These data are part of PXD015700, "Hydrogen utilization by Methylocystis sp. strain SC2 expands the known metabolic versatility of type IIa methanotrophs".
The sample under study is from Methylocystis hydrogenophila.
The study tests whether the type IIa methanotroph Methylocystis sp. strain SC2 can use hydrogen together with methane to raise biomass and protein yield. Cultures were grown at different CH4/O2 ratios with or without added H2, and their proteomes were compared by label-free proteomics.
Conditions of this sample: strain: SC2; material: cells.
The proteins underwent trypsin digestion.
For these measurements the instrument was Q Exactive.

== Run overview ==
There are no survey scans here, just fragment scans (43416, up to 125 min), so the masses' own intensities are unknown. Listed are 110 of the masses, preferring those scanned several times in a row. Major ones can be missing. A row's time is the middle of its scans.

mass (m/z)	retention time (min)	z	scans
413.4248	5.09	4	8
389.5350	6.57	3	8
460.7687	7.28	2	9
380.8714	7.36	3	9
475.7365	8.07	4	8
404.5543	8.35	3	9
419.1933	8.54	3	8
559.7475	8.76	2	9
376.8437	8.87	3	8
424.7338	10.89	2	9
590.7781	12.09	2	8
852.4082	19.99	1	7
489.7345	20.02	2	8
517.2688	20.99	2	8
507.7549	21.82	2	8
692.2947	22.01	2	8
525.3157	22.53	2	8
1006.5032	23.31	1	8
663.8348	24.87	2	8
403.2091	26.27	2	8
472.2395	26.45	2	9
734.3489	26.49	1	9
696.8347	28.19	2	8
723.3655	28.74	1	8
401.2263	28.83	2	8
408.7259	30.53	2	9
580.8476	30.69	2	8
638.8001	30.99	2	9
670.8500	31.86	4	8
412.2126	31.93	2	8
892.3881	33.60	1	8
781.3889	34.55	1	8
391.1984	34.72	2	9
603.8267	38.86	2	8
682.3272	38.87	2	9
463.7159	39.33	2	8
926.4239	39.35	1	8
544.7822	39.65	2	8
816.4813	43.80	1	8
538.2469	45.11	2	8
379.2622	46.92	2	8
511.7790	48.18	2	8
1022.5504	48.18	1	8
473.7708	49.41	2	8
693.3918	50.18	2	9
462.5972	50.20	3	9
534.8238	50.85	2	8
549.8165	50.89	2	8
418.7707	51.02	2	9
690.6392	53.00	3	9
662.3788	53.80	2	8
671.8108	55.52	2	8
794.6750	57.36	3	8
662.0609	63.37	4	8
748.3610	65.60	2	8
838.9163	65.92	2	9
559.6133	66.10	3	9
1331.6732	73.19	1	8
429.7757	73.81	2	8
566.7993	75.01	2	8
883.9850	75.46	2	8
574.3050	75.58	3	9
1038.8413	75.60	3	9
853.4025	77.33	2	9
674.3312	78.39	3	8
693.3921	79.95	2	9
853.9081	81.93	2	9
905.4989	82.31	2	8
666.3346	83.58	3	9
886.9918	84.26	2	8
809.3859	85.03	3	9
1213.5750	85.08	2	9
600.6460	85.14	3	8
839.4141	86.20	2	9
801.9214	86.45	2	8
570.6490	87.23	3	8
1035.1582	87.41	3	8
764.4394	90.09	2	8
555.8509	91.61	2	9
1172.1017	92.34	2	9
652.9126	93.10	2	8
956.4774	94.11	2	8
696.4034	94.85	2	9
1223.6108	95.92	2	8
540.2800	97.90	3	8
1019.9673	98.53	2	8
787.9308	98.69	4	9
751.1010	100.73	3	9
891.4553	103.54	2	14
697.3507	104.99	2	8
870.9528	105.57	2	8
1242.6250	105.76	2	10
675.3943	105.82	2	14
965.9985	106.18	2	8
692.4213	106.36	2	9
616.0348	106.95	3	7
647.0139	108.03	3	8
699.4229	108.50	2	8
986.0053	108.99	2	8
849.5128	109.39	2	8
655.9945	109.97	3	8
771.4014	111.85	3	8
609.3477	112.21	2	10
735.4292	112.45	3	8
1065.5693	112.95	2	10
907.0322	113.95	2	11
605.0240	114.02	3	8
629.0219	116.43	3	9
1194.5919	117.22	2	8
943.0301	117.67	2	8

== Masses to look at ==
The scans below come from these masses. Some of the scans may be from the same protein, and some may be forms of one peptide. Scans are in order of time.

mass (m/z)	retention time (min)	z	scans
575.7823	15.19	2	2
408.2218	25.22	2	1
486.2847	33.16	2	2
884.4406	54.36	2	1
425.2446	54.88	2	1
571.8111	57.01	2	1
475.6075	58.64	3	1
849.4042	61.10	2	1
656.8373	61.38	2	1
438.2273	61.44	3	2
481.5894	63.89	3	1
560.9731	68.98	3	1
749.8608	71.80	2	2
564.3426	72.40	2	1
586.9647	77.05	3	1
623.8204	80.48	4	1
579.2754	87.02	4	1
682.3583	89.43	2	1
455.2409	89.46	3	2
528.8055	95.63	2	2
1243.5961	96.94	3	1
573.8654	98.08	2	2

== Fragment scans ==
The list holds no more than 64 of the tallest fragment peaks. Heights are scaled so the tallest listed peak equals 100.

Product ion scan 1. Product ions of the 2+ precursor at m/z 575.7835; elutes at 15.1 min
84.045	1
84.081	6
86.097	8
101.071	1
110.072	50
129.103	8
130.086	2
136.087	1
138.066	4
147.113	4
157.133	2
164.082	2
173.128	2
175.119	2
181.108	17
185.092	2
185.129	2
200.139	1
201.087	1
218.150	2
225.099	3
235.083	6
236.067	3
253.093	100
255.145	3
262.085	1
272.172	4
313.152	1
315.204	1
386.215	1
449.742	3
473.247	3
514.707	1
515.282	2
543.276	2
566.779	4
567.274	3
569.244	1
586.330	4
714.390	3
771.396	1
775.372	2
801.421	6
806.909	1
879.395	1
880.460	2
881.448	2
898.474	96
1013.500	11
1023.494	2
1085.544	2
Fragment annotation: 175.119 is y1+ +R; 272.172 is y2+ +P; 386.215 is y3+ +N; 473.247 is y4+ +S; 586.330 is y5+ +L; 714.390 is y6+ +Q; 801.421 is y7+ +S; 898.474 is y8+ +P; 449.742 is y8++; 1013.500 is y9+ +D; 253.093 is b2+ +HD; 879.395 is b8+; 255.145 is y2-NH3+; 880.460 is y8-H2O+; 881.448 is y8-NH3+; 235.083 is b2-H2O+; 225.099 is a2+; 566.779 is p-H2O++; 567.274 is p-NH3++; 185.092 is internal-PS; 313.152 is internal-PSQ; 84.045 is imm Q-NH3; 86.097 is imm L/I; 101.071 is imm Q; 110.072 is imm H
ID: HDPSQLSNPR [99%]
Source protein: Polysaccharide biosynthesis enzyme WcbI domain-containing protein (F7D13_04245, A0ABX6EFW8, Methylocystis rosea)

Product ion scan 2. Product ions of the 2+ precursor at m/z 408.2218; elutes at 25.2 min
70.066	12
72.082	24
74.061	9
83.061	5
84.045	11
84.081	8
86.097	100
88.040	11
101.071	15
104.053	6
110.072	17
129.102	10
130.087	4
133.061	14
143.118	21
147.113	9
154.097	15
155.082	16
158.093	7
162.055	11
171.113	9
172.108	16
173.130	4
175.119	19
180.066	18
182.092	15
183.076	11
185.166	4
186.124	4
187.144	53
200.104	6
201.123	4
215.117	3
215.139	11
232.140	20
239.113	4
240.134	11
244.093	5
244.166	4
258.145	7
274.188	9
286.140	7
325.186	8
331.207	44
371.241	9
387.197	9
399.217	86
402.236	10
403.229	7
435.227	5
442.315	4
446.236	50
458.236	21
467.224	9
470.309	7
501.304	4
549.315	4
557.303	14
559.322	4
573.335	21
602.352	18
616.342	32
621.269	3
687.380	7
Fragment annotation: 175.119 is y1+ +R; 232.140 is y2+ +G; 331.207 is y3+ +V; 446.236 is y4+ +D; 559.322 is y5+ +L; 616.342 is y6+ +G; 687.380 is y7+ +A; 200.104 is b2+ +QA; 158.093 is y1-NH3+; 215.117 is y2-NH3+; 182.092 is b2-H2O+; 183.076 is b2-NH3+; 239.113 is b3-H2O+; 467.224 is b5-H2O+; 101.071 is a1+; 172.108 is a2+; 399.217 is p-H2O++; 143.118 is internal-GL-CO; 171.113 is internal-GL; 286.140 is internal-GLD; 72.082 is imm V; 84.045 is imm Q-NH3; 86.097 is imm L/I; 88.040 is imm D
ID: QAGLDVGR [99%]
Source protein: a variant or close relative of NAD(P)/FAD-dependent oxidoreductase (EHO51_13505, A0A3G8M709, Methylocystis rosea)

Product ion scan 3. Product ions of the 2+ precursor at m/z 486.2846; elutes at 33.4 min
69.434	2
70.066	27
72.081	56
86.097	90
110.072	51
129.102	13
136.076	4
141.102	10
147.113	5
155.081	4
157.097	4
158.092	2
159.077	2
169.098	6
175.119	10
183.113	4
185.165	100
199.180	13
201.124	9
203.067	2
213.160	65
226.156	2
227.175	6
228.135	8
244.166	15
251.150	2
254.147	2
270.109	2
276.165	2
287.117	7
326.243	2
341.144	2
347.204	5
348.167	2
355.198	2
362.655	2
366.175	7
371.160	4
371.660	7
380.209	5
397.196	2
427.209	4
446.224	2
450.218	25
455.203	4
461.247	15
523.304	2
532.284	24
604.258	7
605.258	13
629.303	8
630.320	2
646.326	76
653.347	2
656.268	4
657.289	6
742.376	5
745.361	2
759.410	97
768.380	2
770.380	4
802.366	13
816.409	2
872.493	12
Fragment annotation: 175.119 is y1+ +R; 276.165 is y2+ +T; 347.204 is y3+ +A; 461.247 is y4+ +N; 532.284 is y5+ +A; 646.326 is y6+ +N; 759.410 is y7+ +L; 380.209 is y7++; 872.493 is y8+ +L; 213.160 is b2+ +VL; 326.243 is b3+ +L; 158.092 is y1-NH3+; 629.303 is y6-NH3+; 185.165 is a2+; 199.180 is internal-LL-CO; 227.175 is internal-LL; 228.135 is internal-LN; 72.081 is imm V; 86.097 is imm L/I
ID: VLLNANATR [99%]
Source protein: NAD(P)/FAD-dependent oxidoreductase (EHO51_13505, A0A3G8M709, Methylocystis rosea)

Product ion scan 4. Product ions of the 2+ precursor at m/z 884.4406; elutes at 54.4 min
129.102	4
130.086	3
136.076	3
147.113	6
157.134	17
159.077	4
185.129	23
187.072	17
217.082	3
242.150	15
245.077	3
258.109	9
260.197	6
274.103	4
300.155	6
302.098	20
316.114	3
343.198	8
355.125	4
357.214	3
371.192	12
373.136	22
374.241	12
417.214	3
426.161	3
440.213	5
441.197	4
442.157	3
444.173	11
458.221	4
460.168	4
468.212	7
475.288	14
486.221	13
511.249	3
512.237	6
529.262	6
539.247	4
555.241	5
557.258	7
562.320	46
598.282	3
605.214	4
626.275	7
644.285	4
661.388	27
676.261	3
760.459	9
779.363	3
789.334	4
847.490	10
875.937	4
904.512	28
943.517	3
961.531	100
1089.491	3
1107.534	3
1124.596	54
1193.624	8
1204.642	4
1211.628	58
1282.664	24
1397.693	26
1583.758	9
Fragment annotation: 147.113 is y1+ +K; 260.197 is y2+ +L; 374.241 is y3+ +N; 475.288 is y4+ +T; 562.320 is y5+ +S; 661.388 is y6+ +V; 760.459 is y7+ +V; 847.490 is y8+ +S; 904.512 is y9+ +G; 961.531 is y10+ +G; 1124.596 is y11+ +Y; 1211.628 is y12+ +S; 1282.664 is y13+ +A; 1397.693 is y14+ +D; 1583.758 is y16+ +GQ(deam); 185.129 is b2+ +LA; 242.150 is b3+ +G; 371.192 is b4+ +Q(deam); 486.221 is b5+ +D; 557.258 is b6+ +A; 644.285 is b7+ +S; 129.102 is y1-H2O+; 130.086 is y1-NH3+; 357.214 is y3-NH3+; 943.517 is y10-H2O+; 1193.624 is y12-H2O+; 468.212 is b5-H2O+; 539.247 is b6-H2O+; 626.275 is b7-H2O+; 1089.491 is b12-H2O+; 157.134 is a2+; 343.198 is a4+; 529.262 is a6+; 875.937 is p-NH3++; 159.077 is internal-AS; 187.072 is internal-GQ(deam); 217.082 is internal-Q(deam)D-CO; 245.077 is internal-Q(deam)D; 258.109 is internal-AGQ(deam); 274.103 is internal-DAS; 302.098 is internal-GQ(deam)D; 316.114 is internal-Q(deam)DA; 373.136 is internal-AGQ(deam)D; 136.076 is imm Y
ID: LAGQ(deam)DASYGGSVVSTNLK [99%]
Source protein: NAD(P)/FAD-dependent oxidoreductase (EHO51_13505, A0A3G8M709, Methylocystis rosea)

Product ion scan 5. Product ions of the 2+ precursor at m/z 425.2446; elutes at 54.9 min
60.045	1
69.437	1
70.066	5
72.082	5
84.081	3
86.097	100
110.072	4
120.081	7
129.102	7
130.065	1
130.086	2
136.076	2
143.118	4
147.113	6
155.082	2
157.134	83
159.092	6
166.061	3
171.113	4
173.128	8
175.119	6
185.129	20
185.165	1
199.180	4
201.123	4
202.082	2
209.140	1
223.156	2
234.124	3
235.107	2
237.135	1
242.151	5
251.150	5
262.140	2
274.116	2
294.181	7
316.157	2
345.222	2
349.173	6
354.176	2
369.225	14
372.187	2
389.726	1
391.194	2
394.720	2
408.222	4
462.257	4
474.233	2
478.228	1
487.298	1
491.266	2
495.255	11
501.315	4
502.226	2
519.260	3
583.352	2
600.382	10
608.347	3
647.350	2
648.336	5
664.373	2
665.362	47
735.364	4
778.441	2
Fragment annotation: 147.113 is y1+ +K; 294.181 is y2+ +F; 408.222 is y3+ +N; 495.255 is y4+ +S; 608.347 is y5+ +L; 665.362 is y6+ +G; 778.441 is y7+ +L; 389.726 is y7++; 185.129 is b2+ +AL; 242.151 is b3+ +G; 129.102 is y1-H2O+; 130.086 is y1-NH3+; 391.194 is y3-NH3+; 478.228 is y4-NH3+; 647.350 is y6-H2O+; 648.336 is y6-NH3+; 157.134 is a2+; 143.118 is internal-LG-CO; 171.113 is internal-LG; 173.128 is internal-LS-CO; 201.123 is internal-LS; 202.082 is internal-SN; 372.187 is internal-GLSN; 60.045 is imm S; 84.081 is imm K-NH3; 86.097 is imm L/I; 120.081 is imm F
ID: ALGLSNFK [99%]
Source protein: ABC transporter permease (F7D13_02655, A0ABX6EEE7, Methylocystis rosea)

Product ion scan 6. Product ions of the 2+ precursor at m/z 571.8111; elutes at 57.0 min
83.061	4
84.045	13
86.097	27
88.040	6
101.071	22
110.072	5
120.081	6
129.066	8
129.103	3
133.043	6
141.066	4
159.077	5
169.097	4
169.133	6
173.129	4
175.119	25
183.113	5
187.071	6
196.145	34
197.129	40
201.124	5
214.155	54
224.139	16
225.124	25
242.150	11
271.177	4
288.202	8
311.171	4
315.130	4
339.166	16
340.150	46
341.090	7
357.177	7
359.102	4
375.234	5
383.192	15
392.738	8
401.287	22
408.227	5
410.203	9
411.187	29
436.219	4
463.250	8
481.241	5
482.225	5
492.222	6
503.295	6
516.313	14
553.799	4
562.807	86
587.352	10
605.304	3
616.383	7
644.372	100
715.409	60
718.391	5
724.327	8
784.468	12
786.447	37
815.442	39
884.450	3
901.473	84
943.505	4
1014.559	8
Fragment annotation: 175.119 is y1+ +R; 288.202 is y2+ +L; 401.287 is y3+ +I; 516.313 is y4+ +D; 587.352 is y5+ +A; 644.372 is y6+ +G; 715.409 is y7+ +A; 786.447 is y8+ +A; 901.473 is y9+ +D; 1014.559 is y10+ +L; 242.150 is b2+ +QL; 357.177 is b3+ +D; 271.177 is y2-NH3+; 884.450 is y9-NH3+; 224.139 is b2-H2O+; 225.124 is b2-NH3+; 339.166 is b3-H2O+; 340.150 is b3-NH3+; 410.203 is b4-H2O+; 411.187 is b4-NH3+; 481.241 is b5-H2O+; 482.225 is b5-NH3+; 724.327 is b8-H2O+; 101.071 is a1+; 214.155 is a2+; 562.807 is p-H2O++; 129.066 is internal-AG; 159.077 is internal-DA-CO; 187.071 is internal-DA; 315.130 is internal-DAAG; 84.045 is imm Q-NH3; 86.097 is imm L/I; 88.040 is imm D
ID: QLDAAGADILR [99%]
Source protein: a variant or close relative of NAD(P)/FAD-dependent oxidoreductase (EHO51_13505, A0A3G8M709, Methylocystis rosea)

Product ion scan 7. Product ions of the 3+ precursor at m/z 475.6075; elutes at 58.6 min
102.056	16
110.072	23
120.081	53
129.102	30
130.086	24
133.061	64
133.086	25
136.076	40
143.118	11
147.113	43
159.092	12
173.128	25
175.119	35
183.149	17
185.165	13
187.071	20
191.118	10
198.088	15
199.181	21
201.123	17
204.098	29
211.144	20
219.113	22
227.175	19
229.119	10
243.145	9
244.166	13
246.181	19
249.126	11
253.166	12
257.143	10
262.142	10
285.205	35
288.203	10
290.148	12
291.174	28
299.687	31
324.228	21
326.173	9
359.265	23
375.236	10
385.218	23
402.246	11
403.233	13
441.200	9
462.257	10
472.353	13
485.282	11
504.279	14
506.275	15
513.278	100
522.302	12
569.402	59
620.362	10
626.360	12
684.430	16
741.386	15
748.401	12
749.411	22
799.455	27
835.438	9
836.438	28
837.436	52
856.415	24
Fragment annotation: 147.113 is y1+ +K; 246.181 is y2+ +V; 359.265 is y3+ +L; 472.353 is y4+ +I; 569.402 is y5+ +P; 285.205 is y5++; 684.430 is y6+ +D; 799.455 is y7+ +D; 385.218 is b3+ +LRD; 513.278 is b4+ +Q; 257.143 is b4++; 626.360 is b5+ +L; 741.386 is b6+ +D; 856.415 is b7+ +D; 129.102 is y1-H2O+; 130.086 is y1-NH3+; 253.166 is b2-NH3+; 485.282 is a4+; 324.228 is internal-PIL; 326.173 is internal-DPI; 441.200 is internal-LDDP
ID: LRDQLDDPILVK [99%]
Source protein: LysR family transcriptional regulator (EHO51_14360, A0A3G8M996, Methylocystis rosea)

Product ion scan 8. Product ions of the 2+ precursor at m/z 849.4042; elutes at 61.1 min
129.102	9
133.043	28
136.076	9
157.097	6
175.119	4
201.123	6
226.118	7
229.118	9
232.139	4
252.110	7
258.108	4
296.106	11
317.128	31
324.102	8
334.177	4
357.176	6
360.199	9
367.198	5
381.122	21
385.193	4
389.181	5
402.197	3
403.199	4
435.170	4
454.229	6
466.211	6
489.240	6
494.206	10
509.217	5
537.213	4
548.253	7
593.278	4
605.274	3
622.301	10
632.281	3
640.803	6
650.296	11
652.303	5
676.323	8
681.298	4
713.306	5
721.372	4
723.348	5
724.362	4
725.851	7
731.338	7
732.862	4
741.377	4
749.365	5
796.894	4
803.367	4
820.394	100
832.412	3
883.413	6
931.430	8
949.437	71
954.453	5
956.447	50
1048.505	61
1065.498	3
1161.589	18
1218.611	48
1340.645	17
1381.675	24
Fragment annotation: 175.119 is y1+ +R; 232.139 is y2+ +G; 360.199 is y3+ +Q; 489.240 is y4+ +E; 652.303 is y5+ +Y; 723.348 is y6+ +A; 820.394 is y7+ +P; 949.437 is y8+ +E; 1048.505 is y9+ +V; 1161.589 is y10+ +L; 1218.611 is y11+ +G; 1381.675 is y12+ +Y; 157.097 is b2+ +GV; 317.128 is b3+ +C(cam); 537.213 is b5+ +YG; 650.296 is b6+ +L; 749.365 is b7+ +V; 803.367 is y7-NH3+; 931.430 is y8-H2O+; 632.281 is b6-H2O+; 129.102 is a2+; 509.217 is a5+; 622.301 is a6+; 721.372 is a7+; 258.108 is internal-EQ; 296.106 is internal-C(cam)Y-CO; 324.102 is internal-C(cam)Y; 334.177 is internal-YGL; 381.122 is internal-C(cam)YG; 494.206 is internal-C(cam)YGL; 133.043 is imm C(cam); 136.076 is imm Y
ID: GVC(cam)YGLVEPAYEQGR [99%]
Source protein: NAD(P)/FAD-dependent oxidoreductase (EHO51_13505, A0A3G8M709, Methylocystis rosea)
Looks chimeric with: VEQPSSIPGAGPWDEK (2+), giving 229.118 is b2+; 357.176 is b3+; 454.229 is b4+; 731.338 is y6+; 741.377 is b7+; 956.447 is y9+; 1340.645 is y13+

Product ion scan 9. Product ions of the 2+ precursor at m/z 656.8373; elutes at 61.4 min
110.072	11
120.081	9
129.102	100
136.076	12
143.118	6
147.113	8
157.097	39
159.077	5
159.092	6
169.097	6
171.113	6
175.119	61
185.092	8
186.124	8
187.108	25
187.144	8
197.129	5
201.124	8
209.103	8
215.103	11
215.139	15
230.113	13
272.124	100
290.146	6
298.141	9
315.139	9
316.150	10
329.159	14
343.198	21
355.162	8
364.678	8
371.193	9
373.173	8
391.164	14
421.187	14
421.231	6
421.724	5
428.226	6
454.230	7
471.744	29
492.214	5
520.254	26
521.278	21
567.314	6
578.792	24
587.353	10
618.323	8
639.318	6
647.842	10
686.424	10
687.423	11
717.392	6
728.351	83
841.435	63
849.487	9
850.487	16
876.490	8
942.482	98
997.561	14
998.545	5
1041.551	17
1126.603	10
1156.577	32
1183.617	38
Fragment annotation: 175.119 is y1+ +R; 290.146 is y2+ +D; 421.187 is y3+ +M; 520.254 is y4+ +V; 728.351 is y6+ +AH; 364.678 is y6++; 841.435 is y7+ +L; 942.482 is y8+ +T; 471.744 is y8++; 1041.551 is y9+ +V; 521.278 is y9++; 1156.577 is y10+ +D; 578.792 is y10++; 157.097 is b2+ +GV; 272.124 is b3+ +D; 371.193 is b4+ +V; 454.230 is b5-H2O+; 567.314 is b6-H2O+; 129.102 is a2+; 343.198 is a4+; 187.108 is internal-VD-CO; 187.144 is internal-TL-CO; 197.129 is internal-TL-H2O; 201.124 is internal-VT; 209.103 is internal-AH; 215.103 is internal-VD; 215.139 is internal-TL; 298.141 is internal-DVT-H2O; 316.150 is internal-DVT; 110.072 is imm H
ID: GVDVTLAHVMDR [99%]
Source protein: NAD(P)/FAD-dependent oxidoreductase (EHO51_13505, A0A3G8M709, Methylocystis rosea)

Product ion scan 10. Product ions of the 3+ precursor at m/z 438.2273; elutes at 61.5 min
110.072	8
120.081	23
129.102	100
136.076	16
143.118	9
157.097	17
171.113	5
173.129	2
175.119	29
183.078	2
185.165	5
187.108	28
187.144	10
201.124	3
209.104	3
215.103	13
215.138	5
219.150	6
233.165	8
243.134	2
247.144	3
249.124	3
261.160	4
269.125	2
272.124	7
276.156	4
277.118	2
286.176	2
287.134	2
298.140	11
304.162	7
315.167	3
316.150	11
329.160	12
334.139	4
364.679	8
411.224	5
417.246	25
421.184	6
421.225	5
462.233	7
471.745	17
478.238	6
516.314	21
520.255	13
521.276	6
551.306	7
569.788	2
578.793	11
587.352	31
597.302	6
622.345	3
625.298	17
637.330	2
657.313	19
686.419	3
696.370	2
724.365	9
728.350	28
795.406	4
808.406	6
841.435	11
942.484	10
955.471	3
Same neutral mass as scan 9, at another charge and at about the same time. The peaks in common include that scan's y4+, y6+, y6++, y7+, y8+, y8++, y9++ and y10++.
Fragment annotation: 175.119 is y1+ +R; 421.184 is y3+ +MD; 520.255 is y4+ +V; 657.313 is y5+ +H; 329.160 is y5++; 728.350 is y6+ +A; 364.679 is y6++; 841.435 is y7+ +L; 421.225 is y7++; 942.484 is y8+ +T; 471.745 is y8++; 521.276 is y9++ +V; 578.793 is y10++ +D; 157.097 is b2+ +GV; 272.124 is b3+ +D; 569.788 is b11++; 129.102 is a2+; 173.129 is internal-VT-CO; 187.108 is internal-VD-CO; 187.144 is internal-TL-CO; 201.124 is internal-VT; 209.104 is internal-AH; 215.103 is internal-VD; 215.138 is internal-TL; 286.176 is internal-TLA; 298.140 is internal-DVT-H2O; 316.150 is internal-DVT; 110.072 is imm H
ID: GVDVTLAHVMDR [99%]
Source protein: NAD(P)/FAD-dependent oxidoreductase (EHO51_13505, A0A3G8M709, Methylocystis rosea)

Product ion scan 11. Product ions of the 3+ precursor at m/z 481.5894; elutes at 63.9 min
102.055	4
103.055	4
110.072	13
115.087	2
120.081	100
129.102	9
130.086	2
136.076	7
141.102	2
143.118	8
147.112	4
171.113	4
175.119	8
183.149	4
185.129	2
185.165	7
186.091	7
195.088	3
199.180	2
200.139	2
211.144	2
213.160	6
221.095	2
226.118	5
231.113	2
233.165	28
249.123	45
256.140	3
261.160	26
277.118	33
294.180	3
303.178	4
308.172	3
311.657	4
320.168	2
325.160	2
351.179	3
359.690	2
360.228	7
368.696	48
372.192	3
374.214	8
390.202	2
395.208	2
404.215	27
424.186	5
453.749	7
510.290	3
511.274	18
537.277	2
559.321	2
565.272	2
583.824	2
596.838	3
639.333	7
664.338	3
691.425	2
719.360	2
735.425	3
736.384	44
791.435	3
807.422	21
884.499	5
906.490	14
Fragment annotation: 175.119 is y1+ +R; 303.178 is y3+ +GA; 374.214 is y4+ +A; 511.274 is y5+ +H; 256.140 is y5++; 639.333 is y6+ +Q; 320.168 is y6++; 736.384 is y7+ +P; 368.696 is y7++; 807.422 is y8+ +A; 404.215 is y8++; 906.490 is y9+ +V; 453.749 is y9++; 510.290 is y10++ +L; 583.824 is y11++ +F; 277.118 is b2+ +FE; 424.186 is b3+ +F; 311.657 is y6-NH3++; 719.360 is y7-NH3+; 249.123 is a2+; 143.118 is internal-VA-CO; 171.113 is internal-VA; 185.165 is internal-LV-CO; 213.160 is internal-LV; 226.118 is internal-PQ; 233.165 is internal-FL-CO; 261.160 is internal-FL; 360.228 is internal-FLV; 372.192 is internal-EFL-H2O; 390.202 is internal-EFL; 102.055 is imm E; 110.072 is imm H; 120.081 is imm F
ID: FEFLVAPQHAGAR [99%]
Source protein: Pseudouridine synthase (EHO51_00645, A0A3G8M0F8, Methylocystis rosea)

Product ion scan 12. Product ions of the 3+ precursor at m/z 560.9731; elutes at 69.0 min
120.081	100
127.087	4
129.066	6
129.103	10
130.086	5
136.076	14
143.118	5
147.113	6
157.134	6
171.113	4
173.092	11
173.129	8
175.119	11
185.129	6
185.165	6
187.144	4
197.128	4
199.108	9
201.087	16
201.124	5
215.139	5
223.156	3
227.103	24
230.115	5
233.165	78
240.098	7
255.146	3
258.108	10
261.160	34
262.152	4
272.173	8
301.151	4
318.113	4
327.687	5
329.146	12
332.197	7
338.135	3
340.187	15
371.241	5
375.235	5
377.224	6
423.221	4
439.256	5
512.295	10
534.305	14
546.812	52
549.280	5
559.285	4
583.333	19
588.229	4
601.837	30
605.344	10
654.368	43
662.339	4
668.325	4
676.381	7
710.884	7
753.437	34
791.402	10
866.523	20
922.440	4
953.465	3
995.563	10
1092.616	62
Fragment annotation: 175.119 is y1+ +R; 262.152 is y2+ +S; 375.235 is y3+ +L; 512.295 is y4+ +H; 583.333 is y5+ +A; 654.368 is y6+ +A; 327.687 is y6++; 753.437 is y7+ +V; 377.224 is y7++; 866.523 is y8+ +I; 995.563 is y9+ +E; 1092.616 is y10+ +P; 546.812 is y10++; 710.884 is y13++ +AEQ; 261.160 is b2+ +FL; 332.197 is b3+ +A; 601.837 is y11-H2O++; 233.165 is a2+; 143.118 is internal-VA-CO; 157.134 is internal-LA-CO; 171.113 is internal-VA; 173.092 is internal-AE-CO; 173.129 is internal-LS-CO; 185.129 is internal-LA; 199.108 is internal-PE-CO; 201.087 is internal-AE; 201.124 is internal-LS; 227.103 is internal-PE; 230.115 is internal-EQ-CO; 240.098 is internal-EQ-H2O; 258.108 is internal-EQ; 329.146 is internal-AEQ; 340.187 is internal-PEI; 439.256 is internal-PEIV; 120.081 is imm F
ID: FLAEQPEIVAAHLSR [99%]
Source protein: Pseudouridine synthase (EHO51_00645, A0A3G8M0F8, Methylocystis rosea)

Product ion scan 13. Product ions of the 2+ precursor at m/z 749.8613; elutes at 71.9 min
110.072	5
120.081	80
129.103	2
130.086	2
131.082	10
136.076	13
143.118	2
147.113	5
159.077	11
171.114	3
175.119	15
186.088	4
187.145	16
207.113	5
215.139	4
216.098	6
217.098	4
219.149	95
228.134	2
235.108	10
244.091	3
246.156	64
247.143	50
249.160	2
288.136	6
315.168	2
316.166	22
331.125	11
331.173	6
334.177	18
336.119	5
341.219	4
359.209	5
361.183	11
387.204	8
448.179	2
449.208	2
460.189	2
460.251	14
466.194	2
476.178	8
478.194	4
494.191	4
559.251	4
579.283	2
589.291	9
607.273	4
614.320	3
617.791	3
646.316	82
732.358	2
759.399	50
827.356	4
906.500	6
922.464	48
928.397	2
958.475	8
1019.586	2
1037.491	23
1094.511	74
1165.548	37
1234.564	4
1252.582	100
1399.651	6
Fragment annotation: nothing assigned
ID: not identified

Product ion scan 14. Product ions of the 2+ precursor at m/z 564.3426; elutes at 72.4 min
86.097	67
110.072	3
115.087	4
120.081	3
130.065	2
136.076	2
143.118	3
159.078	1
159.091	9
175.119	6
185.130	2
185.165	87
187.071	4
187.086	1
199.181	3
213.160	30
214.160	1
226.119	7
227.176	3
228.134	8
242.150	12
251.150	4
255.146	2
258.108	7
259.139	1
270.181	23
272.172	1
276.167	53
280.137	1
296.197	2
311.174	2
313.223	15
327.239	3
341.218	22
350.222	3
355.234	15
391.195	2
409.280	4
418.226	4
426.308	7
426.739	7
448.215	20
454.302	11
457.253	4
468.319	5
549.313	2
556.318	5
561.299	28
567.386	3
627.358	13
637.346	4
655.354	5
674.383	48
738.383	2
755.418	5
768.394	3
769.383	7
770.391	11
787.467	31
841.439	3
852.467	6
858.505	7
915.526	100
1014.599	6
Fragment annotation: 175.119 is y1+ +R; 276.167 is y2+ +T; 391.195 is y3+ +D; 448.215 is y4+ +G; 561.299 is y5+ +I; 674.383 is y6+ +L; 787.467 is y7+ +I; 858.505 is y8+ +A; 915.526 is y9+ +G; 1014.599 is y10+ +V; 213.160 is b2+ +LV; 270.181 is b3+ +G; 341.218 is b4+ +A; 454.302 is b5+ +I; 567.386 is b6+ +L; 259.139 is y2-NH3+; 185.165 is a2+; 313.223 is a4+; 426.308 is a5+; 185.130 is internal-AI; 199.181 is internal-IL-CO; 227.176 is internal-IL; 228.134 is internal-VGA; 242.150 is internal-GAI; 355.234 is internal-GAIL; 86.097 is imm L/I
ID: LVGAILIGDTR [99%]
Source protein: a variant or close relative of NAD(P)/FAD-dependent oxidoreductase (EHO51_13505, A0A3G8M709, Methylocystis rosea)
Looks chimeric with: IHVFSAWPQAVANPR (3+), giving 251.150 is b2+; 272.172 is y2+; 457.253 is y4+; 556.318 is y5+; 627.358 is y6+; 655.354 is b6+; 755.418 is y7+; 841.439 is b7+; 852.467 is y8+

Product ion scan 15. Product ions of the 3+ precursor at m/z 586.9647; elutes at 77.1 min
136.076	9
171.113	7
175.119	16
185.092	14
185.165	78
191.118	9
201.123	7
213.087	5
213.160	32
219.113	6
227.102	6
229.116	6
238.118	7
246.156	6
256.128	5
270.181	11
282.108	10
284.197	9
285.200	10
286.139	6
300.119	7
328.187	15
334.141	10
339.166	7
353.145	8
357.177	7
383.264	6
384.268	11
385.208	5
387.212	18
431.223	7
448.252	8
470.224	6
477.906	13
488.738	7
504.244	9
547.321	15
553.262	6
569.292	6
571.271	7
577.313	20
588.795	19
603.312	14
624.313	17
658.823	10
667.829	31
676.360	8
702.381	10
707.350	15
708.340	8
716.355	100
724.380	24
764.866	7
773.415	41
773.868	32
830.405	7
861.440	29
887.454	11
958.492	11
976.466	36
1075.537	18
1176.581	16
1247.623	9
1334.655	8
Fragment annotation: 175.119 is y1+ +R; 246.156 is y2+ +A; 577.313 is y5+ +SMI; 724.380 is y6+ +F; 861.440 is y7+ +H; 431.223 is y7++; 976.466 is y8+ +D; 488.738 is y8++; 1075.537 is y9+ +V; 1176.581 is y10+ +T; 588.795 is y10++; 1247.623 is y11+ +A; 624.313 is y11++; 1334.655 is y12+ +S; 667.829 is y12++; 716.355 is y13++ +P; 477.906 is y13+++; 773.868 is y14++ +D; 830.405 is y15++ +L; 213.160 is b2+ +VL; 328.187 is b3+ +D; 707.350 is y6-NH3+; 658.823 is y12-H2O++; 764.866 is y14-H2O++; 185.165 is a2+; 185.092 is internal-PS; 201.123 is internal-TV; 213.087 is internal-DP; 229.116 is internal-LD; 238.118 is internal-PSA-H2O; 256.128 is internal-PSA; 282.108 is internal-DPS-H2O; 300.119 is internal-DPS; 357.177 is internal-PSAT; 571.271 is internal-PSATVD
ID: VLDPSATVDHFSMIAR [99%]
Source protein: Polysaccharide biosynthesis enzyme WcbI domain-containing protein (F7D13_04245, A0ABX6EFW8, Methylocystis rosea)

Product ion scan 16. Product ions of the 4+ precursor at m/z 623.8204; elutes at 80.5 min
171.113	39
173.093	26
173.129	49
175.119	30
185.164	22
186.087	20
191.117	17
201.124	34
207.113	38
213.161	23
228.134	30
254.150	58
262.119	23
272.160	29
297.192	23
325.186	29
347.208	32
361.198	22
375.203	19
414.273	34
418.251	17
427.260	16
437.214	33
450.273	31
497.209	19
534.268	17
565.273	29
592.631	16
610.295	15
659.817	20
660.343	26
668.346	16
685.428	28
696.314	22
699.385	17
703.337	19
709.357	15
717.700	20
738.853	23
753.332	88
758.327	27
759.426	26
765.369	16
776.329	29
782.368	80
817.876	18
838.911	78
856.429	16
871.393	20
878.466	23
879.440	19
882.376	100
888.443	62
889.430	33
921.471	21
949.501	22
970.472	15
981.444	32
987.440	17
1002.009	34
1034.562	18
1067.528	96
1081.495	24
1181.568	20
Fragment annotation: nothing assigned
ID: unassigned

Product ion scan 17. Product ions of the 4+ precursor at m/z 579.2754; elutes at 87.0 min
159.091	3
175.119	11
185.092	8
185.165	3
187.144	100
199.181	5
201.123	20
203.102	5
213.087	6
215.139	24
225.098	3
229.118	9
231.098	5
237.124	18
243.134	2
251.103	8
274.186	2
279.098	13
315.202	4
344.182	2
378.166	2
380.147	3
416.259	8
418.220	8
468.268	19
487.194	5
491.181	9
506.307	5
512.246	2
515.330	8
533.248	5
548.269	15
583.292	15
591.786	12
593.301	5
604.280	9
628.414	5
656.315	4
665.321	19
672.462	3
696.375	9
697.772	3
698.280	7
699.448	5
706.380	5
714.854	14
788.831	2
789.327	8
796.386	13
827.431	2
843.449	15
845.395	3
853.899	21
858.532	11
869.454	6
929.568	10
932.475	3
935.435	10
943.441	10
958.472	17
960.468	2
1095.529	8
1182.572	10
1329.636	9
Fragment annotation: 175.119 is y1+ +R; 274.186 is y2+ +V; 468.268 is y4+ +GH; 583.292 is y5+ +D; 696.375 is y6+ +L; 843.449 is y7+ +F; 958.472 is y8+ +D; 1095.529 is y9+ +H; 548.269 is y9++; 1182.572 is y10+ +S; 591.786 is y10++; 1329.636 is y11+ +F; 665.321 is y11++; 714.854 is y12++ +V; 796.386 is y13++ +Y; 853.899 is y14++ +D; 935.435 is y15++ +Y; 215.139 is b2+ +TL; 344.182 is b3+ +E; 656.315 is y11-H2O++; 845.395 is y14-NH3++; 187.144 is a2+; 201.123 is internal-LD-CO; 203.102 is internal-ET-CO; 213.087 is internal-ET-H2O; 225.098 is internal-SH; 229.118 is internal-LD; 231.098 is internal-ET; 243.134 is internal-LE; 251.103 is internal-YD-CO; 279.098 is internal-YD; 378.166 is internal-DYV; 380.147 is internal-TYD; 487.194 is internal-FSHD
ID: TLETYDYVFSHDFLDGHVR [99%]
Source protein: Polysaccharide biosynthesis enzyme WcbI domain-containing protein (F7D13_04245, A0ABX6EFW8, Methylocystis rosea)

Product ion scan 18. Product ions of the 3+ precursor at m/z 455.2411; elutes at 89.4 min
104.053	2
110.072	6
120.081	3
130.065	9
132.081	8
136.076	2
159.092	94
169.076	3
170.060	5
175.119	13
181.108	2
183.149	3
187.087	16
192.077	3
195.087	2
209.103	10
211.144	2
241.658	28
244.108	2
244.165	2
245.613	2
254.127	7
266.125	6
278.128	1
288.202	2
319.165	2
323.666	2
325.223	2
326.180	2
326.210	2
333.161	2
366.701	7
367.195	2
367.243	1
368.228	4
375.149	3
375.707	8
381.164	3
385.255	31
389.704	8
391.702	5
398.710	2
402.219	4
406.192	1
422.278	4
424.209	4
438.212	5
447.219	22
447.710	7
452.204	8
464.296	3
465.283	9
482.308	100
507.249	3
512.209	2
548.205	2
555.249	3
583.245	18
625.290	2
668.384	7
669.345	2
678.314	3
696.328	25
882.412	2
Fragment annotation: 175.119 is y1+ +R; 288.202 is y2+ +I; 385.255 is y3+ +P; 482.308 is y4+ +P; 241.658 is y4++; 668.384 is y5+ +W; 209.103 is b2+ +AH; 266.125 is b3+ +G; 452.204 is b4+ +W; 583.245 is b5+ +M; 696.328 is b6+ +L; 882.412 is b7+ +W; 367.243 is y3-H2O+; 368.228 is y3-NH3+; 464.296 is y4-H2O+; 465.283 is y4-NH3+; 678.314 is b6-H2O+; 181.108 is a2+; 424.209 is a4+; 555.249 is a5+; 183.149 is internal-PI-CO; 195.087 is internal-HG; 211.144 is internal-PI; 244.108 is internal-GW; 375.149 is internal-GWM; 512.209 is internal-HGWM; 104.053 is imm M; 110.072 is imm H; 159.092 is imm W
ID: AHGWMLWPPIR [65%]; or AHGWMIWPPIR [35%]
Source protein: ABC transporter permease (F7D13_02655, A0ABX6EEE7, Methylocystis rosea)

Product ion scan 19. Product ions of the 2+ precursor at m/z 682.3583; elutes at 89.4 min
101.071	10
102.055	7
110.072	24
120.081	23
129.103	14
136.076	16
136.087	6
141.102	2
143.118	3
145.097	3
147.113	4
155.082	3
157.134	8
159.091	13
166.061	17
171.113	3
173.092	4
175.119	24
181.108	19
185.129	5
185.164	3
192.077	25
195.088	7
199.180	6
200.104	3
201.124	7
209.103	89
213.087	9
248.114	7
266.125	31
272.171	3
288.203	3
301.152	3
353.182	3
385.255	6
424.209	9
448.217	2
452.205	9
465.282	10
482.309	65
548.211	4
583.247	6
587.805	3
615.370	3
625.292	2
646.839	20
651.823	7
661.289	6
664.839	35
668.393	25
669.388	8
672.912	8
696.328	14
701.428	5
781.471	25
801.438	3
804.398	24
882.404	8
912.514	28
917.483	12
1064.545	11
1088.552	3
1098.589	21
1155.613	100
Fragment annotation: 175.119 is y1+ +R; 288.203 is y2+ +I; 385.255 is y3+ +P; 482.309 is y4+ +P; 668.393 is y5+ +W; 781.471 is y6+ +L; 912.514 is y7+ +M; 1098.589 is y8+ +W; 1155.613 is y9+ +G; 646.839 is y10++ +H; 209.103 is b2+ +AH; 266.125 is b3+ +G; 452.205 is b4+ +W; 583.247 is b5+ +M; 696.328 is b6+ +L; 882.404 is b7+ +W; 465.282 is y4-NH3+; 248.114 is b3-H2O+; 181.108 is a2+; 424.209 is a4+; 195.088 is internal-HG; 110.072 is imm H; 159.091 is imm W
ID: AHGWMLWPPIR [65%]; or AHGWMIWPPIR [35%]
Source protein: ABC transporter permease (F7D13_02655, A0ABX6EEE7, Methylocystis rosea)

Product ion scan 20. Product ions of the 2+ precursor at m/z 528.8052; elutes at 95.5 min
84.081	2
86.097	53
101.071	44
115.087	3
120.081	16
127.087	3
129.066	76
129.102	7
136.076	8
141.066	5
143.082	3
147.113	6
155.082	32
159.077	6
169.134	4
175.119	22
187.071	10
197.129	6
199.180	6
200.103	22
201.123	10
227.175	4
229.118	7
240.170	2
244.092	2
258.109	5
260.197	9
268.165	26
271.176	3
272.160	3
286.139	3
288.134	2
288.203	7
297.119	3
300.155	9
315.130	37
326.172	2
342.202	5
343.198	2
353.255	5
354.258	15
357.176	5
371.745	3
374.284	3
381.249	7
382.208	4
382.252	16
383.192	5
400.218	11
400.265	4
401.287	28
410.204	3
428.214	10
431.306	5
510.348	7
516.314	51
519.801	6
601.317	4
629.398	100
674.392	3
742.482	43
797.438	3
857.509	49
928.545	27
Fragment annotation: 175.119 is y1+ +R; 288.203 is y2+ +I; 401.287 is y3+ +L; 516.314 is y4+ +D; 629.398 is y5+ +L; 742.482 is y6+ +I; 371.745 is y6++; 857.509 is y7+ +D; 928.545 is y8+ +A; 129.066 is b2+ +GA; 200.103 is b3+ +A; 315.130 is b4+ +D; 428.214 is b5+ +I; 271.176 is y2-NH3+; 297.119 is b4-H2O+; 410.204 is b5-H2O+; 101.071 is a2+; 400.218 is a5+; 519.801 is p-H2O++; 115.087 is internal-AA-CO; 143.082 is internal-AA; 159.077 is internal-AD-CO; 187.071 is internal-AD; 199.180 is internal-IL-CO; 201.123 is internal-DI-CO; 227.175 is internal-IL; 229.118 is internal-DI; 258.109 is internal-AAD; 300.155 is internal-ADI; 342.202 is internal-DIL; 86.097 is imm L/I
ID: GAADILDLIR [99%]
Source protein: NAD(P)/FAD-dependent oxidoreductase (EHO51_13505, A0A3G8M709, Methylocystis rosea)

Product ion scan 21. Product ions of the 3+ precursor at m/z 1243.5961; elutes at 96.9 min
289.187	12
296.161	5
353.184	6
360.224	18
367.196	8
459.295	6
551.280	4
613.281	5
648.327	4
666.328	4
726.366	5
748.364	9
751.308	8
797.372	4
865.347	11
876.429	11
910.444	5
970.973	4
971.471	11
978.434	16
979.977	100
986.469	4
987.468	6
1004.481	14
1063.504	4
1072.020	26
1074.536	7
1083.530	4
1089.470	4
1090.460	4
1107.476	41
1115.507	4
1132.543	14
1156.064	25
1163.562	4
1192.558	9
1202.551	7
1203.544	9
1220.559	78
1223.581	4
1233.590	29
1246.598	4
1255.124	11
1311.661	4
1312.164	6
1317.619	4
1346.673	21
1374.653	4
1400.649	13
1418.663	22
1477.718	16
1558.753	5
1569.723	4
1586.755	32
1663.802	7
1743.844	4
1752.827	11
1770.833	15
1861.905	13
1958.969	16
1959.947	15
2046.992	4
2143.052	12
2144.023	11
Fragment annotation: 289.187 is y3+ +AAK; 360.224 is y4+ +A; 459.295 is y5+ +V; 748.364 is y7+ +C(cam)E; 876.429 is y8+ +Q; 1004.481 is y9+ +Q; 1132.543 is y10+ +Q; 1233.590 is y11+ +T; 1346.673 is y12+ +L; 1477.718 is y13+ +M; 1663.802 is y14+ +W; 1861.905 is y16+ +PT; 1958.969 is y17+ +P; 979.977 is y17++; 2143.052 is y19+ +PS; 1072.020 is y19++; 1156.064 is y21++ +PA; 1255.124 is y23++ +PT; 1311.661 is y24++ +L; 751.308 is b6+; 865.347 is b7+ +N; 978.434 is b8+ +L; 1107.476 is b9+ +E; 1220.559 is b10+ +L; 1317.619 is b11+ +P; 1418.663 is b12+ +T; 1586.755 is b14+ +PA; 1770.833 is b16+ +PS; 986.469 is y9-H2O+; 987.468 is y9-NH3+; 1115.507 is y10-NH3+; 970.973 is y17-H2O++; 971.471 is y17-NH3++; 1063.504 is y19-NH3++; 1246.598 is y23-NH3++; 1089.470 is b9-H2O+; 1090.460 is b9-NH3+; 1202.551 is b10-H2O+; 1203.544 is b10-NH3+; 1400.649 is b12-H2O+; 1569.723 is b14-NH3+; 1752.827 is b16-H2O+; 1192.558 is a10+; 1558.753 is a14+; 296.161 is internal-PTP; 353.184 is internal-PAPS; 367.196 is internal-PTPA; 551.280 is internal-PTPAPS; 613.281 is internal-PPTWM; 666.328 is internal-PSPPTW; 726.366 is internal-PPTWML; 1312.164 is y24++ M+1
ID: FSYDTHNLELPTPAPSPPTWMLTQQQC(cam)EVAAAK [99%]
Source protein: ABC transporter permease (F7D13_02655, A0ABX6EEE7, Methylocystis rosea)

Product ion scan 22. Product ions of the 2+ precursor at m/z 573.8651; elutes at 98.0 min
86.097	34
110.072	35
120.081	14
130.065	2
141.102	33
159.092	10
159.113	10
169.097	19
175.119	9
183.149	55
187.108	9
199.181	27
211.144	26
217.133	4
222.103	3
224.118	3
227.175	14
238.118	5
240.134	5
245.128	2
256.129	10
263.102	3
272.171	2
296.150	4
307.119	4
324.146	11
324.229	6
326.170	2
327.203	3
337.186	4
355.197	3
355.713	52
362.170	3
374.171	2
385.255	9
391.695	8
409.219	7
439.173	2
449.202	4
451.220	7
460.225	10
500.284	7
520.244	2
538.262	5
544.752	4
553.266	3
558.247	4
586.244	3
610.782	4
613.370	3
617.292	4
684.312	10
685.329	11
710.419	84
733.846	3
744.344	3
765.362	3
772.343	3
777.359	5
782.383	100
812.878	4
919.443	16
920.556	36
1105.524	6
Fragment annotation: 175.119 is y1+ +R; 272.171 is y2+ +P; 385.255 is y3+ +L; 500.284 is y4+ +D; 613.370 is y5+ +I; 710.419 is y6+ +P; 355.713 is y6++; 920.556 is y8+ +PI; 227.175 is b2+ +IL; 324.229 is b3+ +P; 199.181 is a2+; 326.170 is internal-PID; 86.097 is imm L/I
ID: ILPIPIDLPR [99%]
Source protein: LysR family transcriptional regulator (EHO51_14360, A0A3G8M996, Methylocystis rosea)

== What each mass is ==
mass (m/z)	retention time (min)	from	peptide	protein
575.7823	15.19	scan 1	HDPSQLSNPR	Polysaccharide biosynthesis enzyme WcbI domain-containing protein (A0ABX6EFW8)
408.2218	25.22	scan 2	QAGLDVGR	a variant or close relative of NAD(P)/FAD-dependent oxidoreductase (A0A3G8M709)
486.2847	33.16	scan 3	VLLNANATR	NAD(P)/FAD-dependent oxidoreductase (A0A3G8M709)
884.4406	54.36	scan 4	LAGQ(deam)DASYGGSVVSTNLK	NAD(P)/FAD-dependent oxidoreductase (A0A3G8M709)
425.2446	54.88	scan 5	ALGLSNFK	ABC transporter permease (A0ABX6EEE7)
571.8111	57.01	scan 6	QLDAAGADILR	a variant or close relative of NAD(P)/FAD-dependent oxidoreductase (A0A3G8M709)
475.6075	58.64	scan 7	LRDQLDDPILVK	LysR family transcriptional regulator (A0A3G8M996)
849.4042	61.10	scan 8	GVC(cam)YGLVEPAYEQGR	NAD(P)/FAD-dependent oxidoreductase (A0A3G8M709)
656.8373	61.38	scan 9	GVDVTLAHVMDR	NAD(P)/FAD-dependent oxidoreductase (A0A3G8M709)
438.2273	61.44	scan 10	GVDVTLAHVMDR	NAD(P)/FAD-dependent oxidoreductase (A0A3G8M709)
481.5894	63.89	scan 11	FEFLVAPQHAGAR	Pseudouridine synthase (A0A3G8M0F8)
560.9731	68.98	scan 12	FLAEQPEIVAAHLSR	Pseudouridine synthase (A0A3G8M0F8)
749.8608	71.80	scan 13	no label	-
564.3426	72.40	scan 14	LVGAILIGDTR	a variant or close relative of NAD(P)/FAD-dependent oxidoreductase (A0A3G8M709)
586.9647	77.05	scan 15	VLDPSATVDHFSMIAR	Polysaccharide biosynthesis enzyme WcbI domain-containing protein (A0ABX6EFW8)
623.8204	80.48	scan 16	no label	-
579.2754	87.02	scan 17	TLETYDYVFSHDFLDGHVR	Polysaccharide biosynthesis enzyme WcbI domain-containing protein (A0ABX6EFW8)
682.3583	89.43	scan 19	AHGWMLWPPIR (I or L uncertain)	ABC transporter permease (A0ABX6EEE7)
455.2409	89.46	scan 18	AHGWMLWPPIR (I or L uncertain)	ABC transporter permease (A0ABX6EEE7)
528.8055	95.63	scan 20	GAADILDLIR	NAD(P)/FAD-dependent oxidoreductase (A0A3G8M709)
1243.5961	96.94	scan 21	FSYDTHNLELPTPAPSPPTWMLTQQQC(cam)EVAAAK	ABC transporter permease (A0ABX6EEE7)
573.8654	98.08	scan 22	ILPIPIDLPR	LysR family transcriptional regulator (A0A3G8M996)

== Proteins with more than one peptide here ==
- Scans 1, 15 and 17: 3 peptides of Polysaccharide biosynthesis enzyme WcbI domain-containing protein (F7D13_04245, A0ABX6EFW8, Methylocystis rosea). These scans cover residues 54-69, 80-98 and 310-319 of its 349 residues.
- Scans 2, 3, 4, 6, 8, 9, 10, 14 and 20: 8 peptides of NAD(P)/FAD-dependent oxidoreductase (EHO51_13505, A0A3G8M709, Methylocystis rosea) or of its close relatives.
- Scans 5, 18, 19 and 21: 3 peptides of ABC transporter permease (F7D13_02655, A0ABX6EEE7, Methylocystis rosea). These scans cover residues 110-153 and 289-296 of its 391 residues.
- Scans 7 and 22: 2 peptides of LysR family transcriptional regulator (EHO51_14360, A0A3G8M996, Methylocystis rosea). These scans cover residues 45-56 and 265-274 of its 321 residues.
- Scans 11 and 12: 2 peptides of Pseudouridine synthase (EHO51_00645, A0A3G8M0F8, Methylocystis rosea). These scans cover residues 16-28 and 32-46 of its 340 residues.